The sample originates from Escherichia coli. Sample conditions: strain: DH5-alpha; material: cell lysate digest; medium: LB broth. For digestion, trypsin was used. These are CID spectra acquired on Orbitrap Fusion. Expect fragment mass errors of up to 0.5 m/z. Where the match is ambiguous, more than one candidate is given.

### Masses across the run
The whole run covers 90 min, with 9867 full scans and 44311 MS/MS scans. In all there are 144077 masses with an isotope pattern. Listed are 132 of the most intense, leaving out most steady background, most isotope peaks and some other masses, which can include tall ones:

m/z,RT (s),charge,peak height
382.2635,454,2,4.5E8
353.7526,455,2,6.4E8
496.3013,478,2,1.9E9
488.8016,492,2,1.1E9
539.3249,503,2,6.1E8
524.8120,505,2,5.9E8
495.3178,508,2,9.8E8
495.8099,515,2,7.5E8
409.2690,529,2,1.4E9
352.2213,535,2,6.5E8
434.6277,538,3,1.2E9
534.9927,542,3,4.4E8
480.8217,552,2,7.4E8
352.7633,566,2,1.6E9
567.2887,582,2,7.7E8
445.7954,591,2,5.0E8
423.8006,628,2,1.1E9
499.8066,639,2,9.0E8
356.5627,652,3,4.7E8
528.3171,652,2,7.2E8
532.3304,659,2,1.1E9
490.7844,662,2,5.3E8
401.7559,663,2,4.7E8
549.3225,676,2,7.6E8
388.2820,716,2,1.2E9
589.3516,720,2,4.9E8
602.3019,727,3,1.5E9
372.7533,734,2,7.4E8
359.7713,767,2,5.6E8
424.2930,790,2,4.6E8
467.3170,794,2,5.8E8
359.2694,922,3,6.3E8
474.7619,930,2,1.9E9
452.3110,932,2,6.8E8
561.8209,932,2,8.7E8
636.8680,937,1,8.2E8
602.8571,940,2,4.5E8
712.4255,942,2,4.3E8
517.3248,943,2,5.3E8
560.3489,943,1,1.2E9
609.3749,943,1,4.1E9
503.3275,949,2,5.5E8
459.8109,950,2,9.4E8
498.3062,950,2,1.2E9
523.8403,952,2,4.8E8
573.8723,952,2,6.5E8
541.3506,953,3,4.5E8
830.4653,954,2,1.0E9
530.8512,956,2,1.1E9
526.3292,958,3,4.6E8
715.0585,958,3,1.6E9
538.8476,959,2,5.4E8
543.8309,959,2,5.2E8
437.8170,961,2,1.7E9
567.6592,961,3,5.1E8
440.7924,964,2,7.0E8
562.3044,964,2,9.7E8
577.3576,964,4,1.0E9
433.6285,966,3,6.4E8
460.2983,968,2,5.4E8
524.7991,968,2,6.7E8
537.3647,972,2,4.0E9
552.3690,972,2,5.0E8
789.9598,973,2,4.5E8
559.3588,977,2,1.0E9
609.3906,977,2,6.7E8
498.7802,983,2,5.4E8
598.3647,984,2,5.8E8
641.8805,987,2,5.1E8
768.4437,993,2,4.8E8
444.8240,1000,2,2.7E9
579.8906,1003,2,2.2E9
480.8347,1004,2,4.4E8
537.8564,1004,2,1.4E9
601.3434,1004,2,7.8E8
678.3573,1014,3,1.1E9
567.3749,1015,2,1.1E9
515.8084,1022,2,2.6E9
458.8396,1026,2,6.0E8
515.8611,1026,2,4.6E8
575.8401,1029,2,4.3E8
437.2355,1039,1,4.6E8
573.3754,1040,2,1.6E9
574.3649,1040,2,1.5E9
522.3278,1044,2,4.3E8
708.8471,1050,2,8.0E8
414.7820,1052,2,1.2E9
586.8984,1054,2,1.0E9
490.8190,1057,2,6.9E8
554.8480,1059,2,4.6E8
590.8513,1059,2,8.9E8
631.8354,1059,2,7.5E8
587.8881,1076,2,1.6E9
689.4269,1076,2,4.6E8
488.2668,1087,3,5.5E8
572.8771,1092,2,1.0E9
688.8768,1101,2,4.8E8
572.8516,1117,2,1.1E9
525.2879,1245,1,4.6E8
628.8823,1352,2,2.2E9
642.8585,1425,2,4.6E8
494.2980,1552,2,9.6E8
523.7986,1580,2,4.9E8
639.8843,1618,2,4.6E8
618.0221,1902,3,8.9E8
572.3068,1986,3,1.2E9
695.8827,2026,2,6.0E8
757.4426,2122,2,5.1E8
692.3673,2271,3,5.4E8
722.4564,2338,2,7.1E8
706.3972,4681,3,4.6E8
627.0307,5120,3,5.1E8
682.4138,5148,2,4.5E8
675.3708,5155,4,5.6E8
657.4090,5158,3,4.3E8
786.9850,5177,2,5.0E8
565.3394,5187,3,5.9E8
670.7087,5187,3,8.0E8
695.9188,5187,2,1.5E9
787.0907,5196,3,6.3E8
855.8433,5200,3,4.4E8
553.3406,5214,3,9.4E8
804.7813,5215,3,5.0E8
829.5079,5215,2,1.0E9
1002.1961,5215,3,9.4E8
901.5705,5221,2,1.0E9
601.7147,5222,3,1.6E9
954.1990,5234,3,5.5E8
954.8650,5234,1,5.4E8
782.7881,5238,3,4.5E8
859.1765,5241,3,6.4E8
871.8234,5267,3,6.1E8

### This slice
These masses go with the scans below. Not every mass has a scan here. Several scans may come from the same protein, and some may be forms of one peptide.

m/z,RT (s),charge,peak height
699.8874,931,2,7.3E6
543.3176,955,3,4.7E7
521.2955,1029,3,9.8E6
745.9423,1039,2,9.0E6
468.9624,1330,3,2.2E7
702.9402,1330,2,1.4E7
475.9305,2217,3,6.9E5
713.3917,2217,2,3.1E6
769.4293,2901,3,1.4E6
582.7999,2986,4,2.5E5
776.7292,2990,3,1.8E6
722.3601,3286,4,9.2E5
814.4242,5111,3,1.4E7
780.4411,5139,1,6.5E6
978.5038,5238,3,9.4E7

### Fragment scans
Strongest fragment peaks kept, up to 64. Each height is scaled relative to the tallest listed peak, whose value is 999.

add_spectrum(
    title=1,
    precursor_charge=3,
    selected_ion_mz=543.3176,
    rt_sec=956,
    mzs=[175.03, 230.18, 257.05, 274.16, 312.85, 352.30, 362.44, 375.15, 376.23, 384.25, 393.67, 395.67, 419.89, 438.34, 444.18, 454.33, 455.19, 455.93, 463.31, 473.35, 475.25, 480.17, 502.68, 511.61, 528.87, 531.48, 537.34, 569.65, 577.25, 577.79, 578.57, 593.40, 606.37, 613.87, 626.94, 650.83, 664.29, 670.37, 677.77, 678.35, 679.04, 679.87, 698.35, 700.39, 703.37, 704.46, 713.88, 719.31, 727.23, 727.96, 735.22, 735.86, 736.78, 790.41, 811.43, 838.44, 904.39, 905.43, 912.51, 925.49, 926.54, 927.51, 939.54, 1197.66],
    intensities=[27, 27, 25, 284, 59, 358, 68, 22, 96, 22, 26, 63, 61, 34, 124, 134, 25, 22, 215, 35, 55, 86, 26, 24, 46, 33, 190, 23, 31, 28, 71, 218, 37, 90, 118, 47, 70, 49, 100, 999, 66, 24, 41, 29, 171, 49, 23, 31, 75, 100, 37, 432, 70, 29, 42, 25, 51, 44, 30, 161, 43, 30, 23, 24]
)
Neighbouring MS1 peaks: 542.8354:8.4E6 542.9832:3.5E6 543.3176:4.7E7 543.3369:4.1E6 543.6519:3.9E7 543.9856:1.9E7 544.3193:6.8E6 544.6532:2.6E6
Ions assigned: [(376.23, "y1 +K(tmt)"), (475.25, "y2 +V"), (606.37, "y3 +M"), (703.37, "y4 +P"), (352.30, "y4^2+"), (790.41, "y5 +S"), (395.67, "y5^2+"), (438.34, "b2 +(tmt)-HA"), (384.25, "b5^2+ +VTE"), (838.44, "b6 +A"), (419.89, "b6^2+"), (925.49, "b7 +S"), (463.31, "b7^2+"), (577.25, "b9^2+ +PM"), (626.94, "b10^2+ +V"), (454.33, "b7-H2O^2+"), (704.46, "y4 13C"), (926.54, "b7 13C")]
Call: (tmt)-HAVTEASPMVK(tmt)
Confidence: 99%

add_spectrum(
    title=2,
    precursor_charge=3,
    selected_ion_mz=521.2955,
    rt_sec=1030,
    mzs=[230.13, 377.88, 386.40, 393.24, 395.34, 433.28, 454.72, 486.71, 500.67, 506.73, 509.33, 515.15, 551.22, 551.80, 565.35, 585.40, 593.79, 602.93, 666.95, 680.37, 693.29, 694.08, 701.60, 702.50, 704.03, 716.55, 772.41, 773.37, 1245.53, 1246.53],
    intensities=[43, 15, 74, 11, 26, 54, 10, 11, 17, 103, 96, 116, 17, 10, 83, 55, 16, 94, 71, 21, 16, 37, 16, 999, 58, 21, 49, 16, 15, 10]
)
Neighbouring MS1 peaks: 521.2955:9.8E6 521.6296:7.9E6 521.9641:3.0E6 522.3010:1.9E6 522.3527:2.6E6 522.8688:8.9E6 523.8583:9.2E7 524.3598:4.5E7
Ions assigned: none
Call: no peptide assigned

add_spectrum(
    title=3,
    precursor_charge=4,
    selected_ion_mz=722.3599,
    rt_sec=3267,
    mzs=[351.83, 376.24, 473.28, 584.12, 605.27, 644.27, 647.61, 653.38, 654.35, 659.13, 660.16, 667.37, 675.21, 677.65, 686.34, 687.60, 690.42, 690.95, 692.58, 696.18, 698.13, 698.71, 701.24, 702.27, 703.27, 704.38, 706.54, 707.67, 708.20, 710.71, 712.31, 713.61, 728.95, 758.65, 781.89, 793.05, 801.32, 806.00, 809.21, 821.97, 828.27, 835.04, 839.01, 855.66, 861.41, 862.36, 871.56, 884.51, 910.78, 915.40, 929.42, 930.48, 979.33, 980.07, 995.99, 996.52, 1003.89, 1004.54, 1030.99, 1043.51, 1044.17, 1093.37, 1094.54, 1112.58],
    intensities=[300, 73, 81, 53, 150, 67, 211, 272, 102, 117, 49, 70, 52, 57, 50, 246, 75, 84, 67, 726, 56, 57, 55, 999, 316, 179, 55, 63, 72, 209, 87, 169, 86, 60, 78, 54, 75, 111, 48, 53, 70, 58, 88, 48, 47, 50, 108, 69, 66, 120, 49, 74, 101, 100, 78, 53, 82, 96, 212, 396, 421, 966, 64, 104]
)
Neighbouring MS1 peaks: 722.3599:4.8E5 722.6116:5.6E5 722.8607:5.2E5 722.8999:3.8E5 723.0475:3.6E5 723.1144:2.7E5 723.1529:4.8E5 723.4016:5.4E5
Ions assigned: [(605.27, "y5"), (702.27, "y6 +P"), (351.83, "y6^2+"), (801.32, "y7 +V"), (929.42, "y8 +Q"), (861.41, "y15^2+"), (659.13, "b3 +(tmt)-HYE"), (915.40, "b13^2+"), (979.33, "b14^2+ +E"), (653.38, "b14^3+"), (1043.51, "b15^2+ +Q"), (696.18, "b15^3+"), (1093.37, "b16^2+ +V"), (871.56, "b12^2+ or b5"), (660.16, "b3 13C"), (703.27, "y6 13C")]
Call: (tmt)-HYEIVFM(ox)VHPDQSEQVPGMIER
Confidence: 90%

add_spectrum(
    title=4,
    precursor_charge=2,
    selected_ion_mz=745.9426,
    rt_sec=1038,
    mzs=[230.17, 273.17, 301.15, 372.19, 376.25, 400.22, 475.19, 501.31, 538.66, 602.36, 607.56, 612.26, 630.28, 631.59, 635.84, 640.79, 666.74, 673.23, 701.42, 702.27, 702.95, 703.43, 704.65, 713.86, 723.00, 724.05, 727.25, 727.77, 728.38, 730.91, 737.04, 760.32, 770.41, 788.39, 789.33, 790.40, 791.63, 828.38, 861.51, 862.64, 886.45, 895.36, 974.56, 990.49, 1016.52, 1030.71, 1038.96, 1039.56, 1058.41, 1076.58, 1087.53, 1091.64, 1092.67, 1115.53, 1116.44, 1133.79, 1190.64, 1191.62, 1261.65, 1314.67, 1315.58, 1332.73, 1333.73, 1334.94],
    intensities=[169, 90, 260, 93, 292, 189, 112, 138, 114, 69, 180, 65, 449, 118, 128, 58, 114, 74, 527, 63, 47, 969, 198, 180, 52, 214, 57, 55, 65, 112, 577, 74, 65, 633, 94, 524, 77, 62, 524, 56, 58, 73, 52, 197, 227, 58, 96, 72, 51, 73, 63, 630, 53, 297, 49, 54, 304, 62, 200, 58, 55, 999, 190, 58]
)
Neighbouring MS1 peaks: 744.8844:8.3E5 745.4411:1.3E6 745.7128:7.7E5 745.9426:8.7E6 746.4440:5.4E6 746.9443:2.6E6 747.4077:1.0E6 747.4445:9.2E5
Compared with scan 1, the neutral mass is about 137.06 Da lighter. The peaks in common include that scan's y1, y2, y4 and y5. Shifted by that mass: scan 1's b2 to 301.15 (b1 here), b6 to 701.42 (b5 here), b7 to 788.39 (b6 here).
Ions assigned: [(376.25, "y1 +K(tmt)"), (475.19, "y2 +V"), (703.43, "y4 +PM"), (790.40, "y5 +S"), (861.51, "y6 +A"), (990.49, "y7 +E"), (1091.64, "y8 +T"), (1190.64, "y9 +V"), (301.15, "b1 +(tmt)-A"), (400.22, "b2 +V"), (501.31, "b3 +T"), (630.28, "b4 +E"), (701.42, "b5 +A"), (788.39, "b6 +S"), (1016.52, "b8 +PM"), (1115.53, "b9 +V"), (612.26, "b4-H2O"), (770.41, "b6-H2O"), (273.17, "a1"), (372.19, "a2"), (602.36, "a4"), (760.32, "a6"), (1087.53, "a9"), (737.04, "precursor-H2O^2+"), (702.27, "b5 13C"), (789.33, "b6 13C"), (862.64, "y6 13C"), (1092.67, "y8 13C"), (1116.44, "b9 13C"), (1191.62, "y9 13C")]
Call: (tmt)-AVTEASPMVK(tmt)
Confidence: 99%

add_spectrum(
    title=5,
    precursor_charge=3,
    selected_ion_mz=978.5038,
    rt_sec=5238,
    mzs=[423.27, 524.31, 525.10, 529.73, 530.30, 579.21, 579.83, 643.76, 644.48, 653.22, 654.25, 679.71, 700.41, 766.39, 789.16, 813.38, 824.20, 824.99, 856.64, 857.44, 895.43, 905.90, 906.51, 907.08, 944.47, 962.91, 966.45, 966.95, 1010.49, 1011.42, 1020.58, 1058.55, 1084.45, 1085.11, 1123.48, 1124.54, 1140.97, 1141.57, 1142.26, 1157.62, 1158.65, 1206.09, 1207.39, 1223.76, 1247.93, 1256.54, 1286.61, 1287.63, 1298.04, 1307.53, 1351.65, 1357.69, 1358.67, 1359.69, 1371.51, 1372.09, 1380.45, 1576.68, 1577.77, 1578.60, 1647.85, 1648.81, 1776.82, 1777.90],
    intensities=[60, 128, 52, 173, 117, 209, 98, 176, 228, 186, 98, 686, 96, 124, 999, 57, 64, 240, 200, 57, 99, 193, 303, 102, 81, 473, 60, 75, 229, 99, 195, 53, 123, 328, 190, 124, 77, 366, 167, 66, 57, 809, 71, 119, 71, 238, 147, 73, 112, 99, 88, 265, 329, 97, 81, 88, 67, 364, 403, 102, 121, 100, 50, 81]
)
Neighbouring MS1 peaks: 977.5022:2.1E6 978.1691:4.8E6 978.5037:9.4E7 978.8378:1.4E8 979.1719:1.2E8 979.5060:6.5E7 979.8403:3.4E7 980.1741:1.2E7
Ions assigned: [(423.27, "y3 +TFR"), (524.31, "y4 +T"), (653.22, "y5 +E"), (766.39, "y6 +L"), (895.43, "y7 +E"), (1010.49, "y8 +D"), (1123.48, "y9 +I"), (1351.65, "y11 +EV"), (1576.68, "y13 +PQ"), (789.16, "y13^2+"), (1647.85, "y14 +A"), (824.20, "y14^2+"), (1776.82, "y15 +E"), (700.41, "b4"), (813.38, "b5 +L"), (944.47, "b6 +M"), (1058.55, "b7 +N"), (529.73, "b7^2+"), (1157.62, "b8 +V"), (579.21, "b8^2+"), (1286.61, "b9 +E"), (643.76, "b9^2+"), (1357.69, "b10 +A"), (679.71, "b10^2+"), (856.64, "b13^2+ +PQE"), (905.90, "b14^2+ +V"), (962.91, "b15^2+ +I"), (1084.45, "b17^2+ +DE"), (1141.57, "b18^2+ +L"), (1206.09, "b19^2+ +E"), (1256.54, "b20^2+ +T"), (1380.45, "b22^2+ +TF"), (1298.04, "b21-NH3^2+ or b21-H2O^2+"), (654.25, "y5 13C"), (1011.42, "y8 13C"), (1124.54, "y9 13C"), (1158.65, "b8 13C"), (1287.63, "b9 13C"), (1577.77, "y13 13C"), (1648.81, "y14 13C")]
Call: (tmt)-AHYVLMNVEAPQEVIDELETTFR
Confidence: 99%

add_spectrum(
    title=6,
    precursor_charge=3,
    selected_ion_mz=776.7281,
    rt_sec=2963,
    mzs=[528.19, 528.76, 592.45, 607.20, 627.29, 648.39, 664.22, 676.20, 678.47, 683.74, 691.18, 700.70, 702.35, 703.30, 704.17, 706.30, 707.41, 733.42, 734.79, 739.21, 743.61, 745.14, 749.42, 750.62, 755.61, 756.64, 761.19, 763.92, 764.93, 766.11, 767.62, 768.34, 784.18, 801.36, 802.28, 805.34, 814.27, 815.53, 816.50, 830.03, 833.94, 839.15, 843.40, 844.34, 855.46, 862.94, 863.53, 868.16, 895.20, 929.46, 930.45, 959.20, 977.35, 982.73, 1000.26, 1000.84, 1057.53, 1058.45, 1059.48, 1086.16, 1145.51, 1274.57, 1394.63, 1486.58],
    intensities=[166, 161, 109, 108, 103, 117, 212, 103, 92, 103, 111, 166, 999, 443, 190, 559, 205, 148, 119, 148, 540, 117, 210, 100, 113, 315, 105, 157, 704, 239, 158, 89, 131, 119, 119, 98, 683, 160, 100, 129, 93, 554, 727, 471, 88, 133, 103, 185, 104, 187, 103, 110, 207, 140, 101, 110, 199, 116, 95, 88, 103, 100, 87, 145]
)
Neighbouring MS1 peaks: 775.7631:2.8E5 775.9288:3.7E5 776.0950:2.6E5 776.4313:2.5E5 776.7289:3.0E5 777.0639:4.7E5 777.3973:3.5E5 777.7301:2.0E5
Against scan 3, the neutral mass is about 558.25 Da lighter. The peaks in common include that scan's y6, y7 and y8. Shifted by that mass, divided by the ion's charge: scan 3's b14^2+ to 700.70 (b10^2+ here), b16^2+ to 814.27 (b12^2+ here).
Ions assigned: [(702.35, "y6"), (801.36, "y7 +V"), (929.46, "y8 +Q"), (1145.51, "y10 +SE"), (743.61, "y13^2+ +PDQ"), (1000.84, "y17^2+"), (607.20, "b3 +(tmt)-VFM"), (706.30, "b4 +V"), (843.40, "b5 +H"), (592.45, "b8^2+ +PDQ"), (700.70, "b10^2+ +SE"), (814.27, "b12^2+ +QV"), (703.30, "y6 13C"), (707.41, "b4 13C"), (844.34, "b5 13C"), (930.45, "y8 13C")]
Call: (tmt)-VFMVHPDQSEQVPGMIER
Confidence: 99%

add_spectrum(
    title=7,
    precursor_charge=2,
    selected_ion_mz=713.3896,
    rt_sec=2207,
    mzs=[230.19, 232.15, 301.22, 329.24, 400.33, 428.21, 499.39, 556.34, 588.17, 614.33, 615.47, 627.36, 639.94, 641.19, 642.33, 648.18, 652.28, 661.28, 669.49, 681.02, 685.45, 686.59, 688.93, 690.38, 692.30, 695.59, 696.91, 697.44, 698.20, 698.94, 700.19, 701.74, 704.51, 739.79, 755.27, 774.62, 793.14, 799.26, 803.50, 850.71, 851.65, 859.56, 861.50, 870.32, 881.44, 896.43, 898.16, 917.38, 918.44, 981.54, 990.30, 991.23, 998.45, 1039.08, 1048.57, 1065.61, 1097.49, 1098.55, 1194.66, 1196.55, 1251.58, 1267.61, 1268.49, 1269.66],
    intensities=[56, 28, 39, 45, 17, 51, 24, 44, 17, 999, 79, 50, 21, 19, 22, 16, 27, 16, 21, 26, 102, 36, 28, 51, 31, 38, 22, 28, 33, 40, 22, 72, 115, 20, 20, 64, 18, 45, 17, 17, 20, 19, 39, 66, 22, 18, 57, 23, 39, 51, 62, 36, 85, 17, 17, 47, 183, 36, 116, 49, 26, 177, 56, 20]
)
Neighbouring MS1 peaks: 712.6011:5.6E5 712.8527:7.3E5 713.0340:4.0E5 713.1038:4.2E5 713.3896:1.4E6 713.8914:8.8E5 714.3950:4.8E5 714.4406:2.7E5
Ions assigned: [(232.15, "y2 +GR"), (652.28, "y6"), (799.26, "y7 +F"), (870.32, "y8 +A"), (998.45, "y9 +Q"), (1097.49, "y10 +V"), (329.24, "b1 +(tmt)-V"), (428.21, "b2 +V"), (556.34, "b3 +Q"), (627.36, "b4 +A"), (861.50, "b6 +FS"), (918.44, "b7 +G"), (1065.61, "b8 +F"), (1194.66, "b9 +E"), (1251.58, "b10 +G"), (1048.57, "b8-NH3"), (301.22, "a1"), (400.33, "a2"), (704.51, "precursor-H2O^2+"), (1098.55, "y10 13C")]
Call: (tmt)-VVQAFSGFEGR
Confidence: 99%

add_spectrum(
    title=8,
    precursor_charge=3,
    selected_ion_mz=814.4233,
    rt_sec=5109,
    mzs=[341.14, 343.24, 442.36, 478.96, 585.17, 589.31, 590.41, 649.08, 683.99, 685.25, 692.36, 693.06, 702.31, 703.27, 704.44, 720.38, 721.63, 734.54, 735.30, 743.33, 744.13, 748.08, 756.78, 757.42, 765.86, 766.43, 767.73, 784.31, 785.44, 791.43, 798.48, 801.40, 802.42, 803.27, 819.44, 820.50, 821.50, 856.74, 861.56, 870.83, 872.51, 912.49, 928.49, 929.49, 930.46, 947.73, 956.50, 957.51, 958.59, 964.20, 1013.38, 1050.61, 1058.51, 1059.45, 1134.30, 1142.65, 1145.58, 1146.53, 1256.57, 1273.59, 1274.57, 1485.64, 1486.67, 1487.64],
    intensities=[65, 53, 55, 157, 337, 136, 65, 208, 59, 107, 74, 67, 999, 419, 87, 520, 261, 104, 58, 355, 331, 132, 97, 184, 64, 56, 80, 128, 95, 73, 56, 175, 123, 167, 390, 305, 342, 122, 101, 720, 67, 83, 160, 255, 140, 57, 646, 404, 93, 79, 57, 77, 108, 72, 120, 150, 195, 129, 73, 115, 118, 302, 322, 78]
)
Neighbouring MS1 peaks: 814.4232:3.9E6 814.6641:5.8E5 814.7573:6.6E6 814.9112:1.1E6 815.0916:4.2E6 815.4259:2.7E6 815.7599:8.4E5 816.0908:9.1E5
Relative to scan 6, this peptide measures about 113.09 Da heavier. Recurring here: scan 6's y6, y7, y8, y10 and y13^2+. Shifted by that mass, divided by the ion's charge: scan 6's b3 to 720.38 (b4 here), b4 to 819.44 (b5 here), b5 to 956.50 (b6 here), b8^2+ to 649.08 (b9^2+ here), b10^2+ to 756.78 (b11^2+ here).
Ions assigned: [(702.31, "y6"), (801.40, "y7 +V"), (929.49, "y8 +Q"), (1058.51, "y9 +E"), (1145.58, "y10 +S"), (1273.59, "y11 +Q"), (1485.64, "y13 +PD"), (743.33, "y13^2+"), (343.24, "b1 +(tmt)-I"), (442.36, "b2 +V"), (589.31, "b3 +F"), (720.38, "b4 +M"), (819.44, "b5 +V"), (956.50, "b6 +H"), (478.96, "b6^2+"), (585.17, "b8^2+ +PD"), (649.08, "b9^2+ +Q"), (756.78, "b11^2+ +SE"), (870.83, "b13^2+ +QV"), (947.73, "b15^2+ +PG"), (1134.30, "b18^2+ +MIE"), (685.25, "y6-NH3"), (784.31, "y7-NH3"), (912.49, "y8-NH3"), (1256.57, "y11-NH3"), (734.54, "y13-H2O^2+"), (748.08, "b11-H2O^2+"), (791.43, "a5"), (928.49, "a6"), (861.56, "y15^2+ or b13-H2O^2+"), (590.41, "b3 13C"), (703.27, "y6 13C"), (930.46, "y8 13C"), (957.51, "b6 13C"), (1059.45, "y9 13C"), (1146.53, "y10 13C"), (1486.67, "y13 13C")]
Call: (tmt)-IVFMVHPDQSEQVPGMIER
Confidence: 99%

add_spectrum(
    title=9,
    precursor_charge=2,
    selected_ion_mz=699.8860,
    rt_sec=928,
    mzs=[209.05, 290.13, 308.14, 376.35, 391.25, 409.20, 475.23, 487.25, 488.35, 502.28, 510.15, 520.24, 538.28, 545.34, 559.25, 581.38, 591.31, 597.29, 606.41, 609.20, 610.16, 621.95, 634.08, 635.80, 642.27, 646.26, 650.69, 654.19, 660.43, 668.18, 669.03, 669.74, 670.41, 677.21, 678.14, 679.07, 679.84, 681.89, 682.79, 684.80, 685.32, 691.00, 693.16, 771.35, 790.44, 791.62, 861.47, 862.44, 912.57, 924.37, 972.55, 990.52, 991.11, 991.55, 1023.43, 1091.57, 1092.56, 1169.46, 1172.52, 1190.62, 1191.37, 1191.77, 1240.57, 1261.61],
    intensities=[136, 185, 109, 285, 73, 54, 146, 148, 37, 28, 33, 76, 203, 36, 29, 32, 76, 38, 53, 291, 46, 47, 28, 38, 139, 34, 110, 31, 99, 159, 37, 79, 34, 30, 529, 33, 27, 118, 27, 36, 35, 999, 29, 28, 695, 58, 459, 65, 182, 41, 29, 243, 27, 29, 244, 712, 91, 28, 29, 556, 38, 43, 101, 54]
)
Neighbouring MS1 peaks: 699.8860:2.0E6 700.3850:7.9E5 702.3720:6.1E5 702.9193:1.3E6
Relative to scan 1, the neutral mass is about 229.17 Da lighter. The peaks in common include that scan's y1, y2, y3 and y5. Shifted by that mass: that scan's b2 to 209.05, b6 to 609.20.
Ions assigned: [(376.35, "y1 +K(tmt)"), (475.23, "y2 +V"), (606.41, "y3 +M"), (790.44, "y5 +SP"), (861.47, "y6 +A"), (990.52, "y7 +E"), (1091.57, "y8 +T"), (1190.62, "y9 +V"), (1261.61, "y10 +A"), (209.05, "b2 +HA"), (308.14, "b3 +V"), (409.20, "b4 +T"), (538.28, "b5 +E"), (609.20, "b6 +A"), (924.37, "b9 +SPM"), (1023.43, "b10 +V"), (685.32, "y4-H2O"), (972.55, "y7-H2O"), (290.13, "b3-H2O"), (391.25, "b4-H2O"), (520.24, "b5-H2O"), (591.31, "b6-H2O"), (691.00, "precursor-H2O^2+"), (610.16, "b6 13C"), (791.62, "y5 13C"), (862.44, "y6 13C"), (1092.56, "y8 13C")]
Call: HAVTEASPMVK(tmt)
Confidence: 99%

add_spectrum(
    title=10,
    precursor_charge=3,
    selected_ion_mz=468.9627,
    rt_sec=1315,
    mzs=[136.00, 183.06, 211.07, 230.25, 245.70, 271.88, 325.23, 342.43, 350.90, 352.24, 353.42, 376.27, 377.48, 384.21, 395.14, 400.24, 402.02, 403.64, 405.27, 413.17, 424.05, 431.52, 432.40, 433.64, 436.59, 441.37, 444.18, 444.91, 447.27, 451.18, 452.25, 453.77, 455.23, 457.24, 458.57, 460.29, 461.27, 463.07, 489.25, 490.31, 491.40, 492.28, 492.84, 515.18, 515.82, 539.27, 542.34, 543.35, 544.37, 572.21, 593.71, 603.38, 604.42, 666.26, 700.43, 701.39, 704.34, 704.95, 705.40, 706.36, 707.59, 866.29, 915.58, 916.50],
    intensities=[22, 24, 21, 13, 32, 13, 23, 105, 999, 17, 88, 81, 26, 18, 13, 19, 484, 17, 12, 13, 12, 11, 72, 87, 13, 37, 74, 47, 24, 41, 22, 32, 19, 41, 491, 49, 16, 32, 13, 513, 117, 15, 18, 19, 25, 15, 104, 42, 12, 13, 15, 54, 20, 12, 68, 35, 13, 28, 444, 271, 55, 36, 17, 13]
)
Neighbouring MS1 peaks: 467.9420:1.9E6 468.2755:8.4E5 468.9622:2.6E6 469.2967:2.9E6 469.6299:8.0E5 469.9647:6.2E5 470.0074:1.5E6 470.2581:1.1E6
Ions assigned: [(376.27, "y1 +K(tmt)"), (490.31, "y2 +N"), (245.70, "y2^2+"), (603.38, "y3 +I"), (700.43, "y4 +P"), (350.90, "y4^2+"), (432.40, "y5^2+ +Y"), (542.34, "b3 +(tmt)-QLA"), (705.40, "b4 +Y"), (353.42, "b4^2+"), (402.02, "b5^2+ +P"), (915.58, "b6 +I"), (458.57, "b6^2+"), (342.43, "y4-NH3^2+"), (136.00, "imm. Y"), (491.40, "y2 13C"), (543.35, "b3 13C"), (604.42, "y3 13C"), (701.39, "y4 13C")]
Call: (tmt)-QLAYPINK(tmt)
Confidence: 98%

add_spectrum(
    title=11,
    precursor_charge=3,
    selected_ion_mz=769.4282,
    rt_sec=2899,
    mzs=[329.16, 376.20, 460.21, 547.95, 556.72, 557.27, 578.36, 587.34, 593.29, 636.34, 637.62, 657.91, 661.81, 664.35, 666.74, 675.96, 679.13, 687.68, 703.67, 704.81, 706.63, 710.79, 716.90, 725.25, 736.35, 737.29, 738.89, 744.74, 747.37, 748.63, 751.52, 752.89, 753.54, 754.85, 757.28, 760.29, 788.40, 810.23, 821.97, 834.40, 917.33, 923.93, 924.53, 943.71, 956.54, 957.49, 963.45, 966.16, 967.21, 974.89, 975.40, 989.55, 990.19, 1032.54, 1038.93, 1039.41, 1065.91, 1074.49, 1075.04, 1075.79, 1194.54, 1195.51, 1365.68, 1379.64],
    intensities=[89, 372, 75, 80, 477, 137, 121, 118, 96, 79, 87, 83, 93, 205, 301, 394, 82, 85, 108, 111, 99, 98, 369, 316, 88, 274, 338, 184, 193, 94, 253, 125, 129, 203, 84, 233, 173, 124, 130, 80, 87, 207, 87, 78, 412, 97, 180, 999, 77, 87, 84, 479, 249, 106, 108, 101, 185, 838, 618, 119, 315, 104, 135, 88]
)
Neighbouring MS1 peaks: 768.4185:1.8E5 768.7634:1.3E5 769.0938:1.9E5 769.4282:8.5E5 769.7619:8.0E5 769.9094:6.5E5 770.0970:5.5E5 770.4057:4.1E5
Ions assigned: [(376.20, "y1 +K(tmt)"), (578.36, "y3 +SD"), (788.40, "y5 +PI"), (956.54, "y7 +PA"), (556.72, "y8^2+ +R"), (657.91, "y10^2+ +SD"), (737.29, "y12^2+ +GT"), (821.97, "y14^2+ +IG"), (923.93, "y16^2+ +GF"), (989.55, "y17^2+ +M"), (329.16, "b1 +(tmt)-V"), (460.21, "b2 +M"), (664.35, "b4 +GF"), (834.40, "b6 +IG"), (1194.54, "b10"), (675.96, "b11^2+ +R"), (966.16, "b17^2+"), (666.74, "b11-H2O^2+"), (636.34, "a4"), (957.49, "y7 13C"), (1195.51, "b10 13C")]
Call: (tmt)-VMGFIGGTSDRPAPISDK(tmt)
Confidence: 99%

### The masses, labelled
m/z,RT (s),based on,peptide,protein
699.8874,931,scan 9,HAVTEASPMVK(tmt),rpsF
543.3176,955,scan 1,(tmt)-HAVTEASPMVK(tmt),rpsF
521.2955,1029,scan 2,unassigned,-
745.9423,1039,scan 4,(tmt)-AVTEASPMVK(tmt),rpsF
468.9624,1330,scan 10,(tmt)-QLAYPINK(tmt),rpsF
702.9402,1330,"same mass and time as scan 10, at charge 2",(tmt)-QLAYPINK(tmt),rpsF
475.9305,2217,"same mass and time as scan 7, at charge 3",(tmt)-VVQAFSGFEGR,nusG
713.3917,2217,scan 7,(tmt)-VVQAFSGFEGR,nusG
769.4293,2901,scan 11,(tmt)-VMGFIGGTSDRPAPISDK(tmt),nusG
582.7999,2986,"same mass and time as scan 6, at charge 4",(tmt)-VFMVHPDQSEQVPGMIER,rpsF
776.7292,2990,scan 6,(tmt)-VFMVHPDQSEQVPGMIER,rpsF
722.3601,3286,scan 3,(tmt)-HYEIVFM(ox)VHPDQSEQVPGMIER,rpsF
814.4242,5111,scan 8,(tmt)-IVFMVHPDQSEQVPGMIER,rpsF
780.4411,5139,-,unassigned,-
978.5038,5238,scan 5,(tmt)-AHYVLMNVEAPQEVIDELETTFR,rpsF

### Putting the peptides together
- Scans 1, 3, 4, 5, 6, 8, 9 and 10: 7 peptides of Small ribosomal subunit protein bS6 (rpsF, P0A4D1). These scans cover residues 3-24, 46-53, 57-79 and 94-104 of its 131 residues.
- Scans 7 and 11: 2 peptides of Transcription termination/antitermination protein NusG (nusG, P0AFG1). These scans cover residues 11-21 and 89-106 of its 181 residues.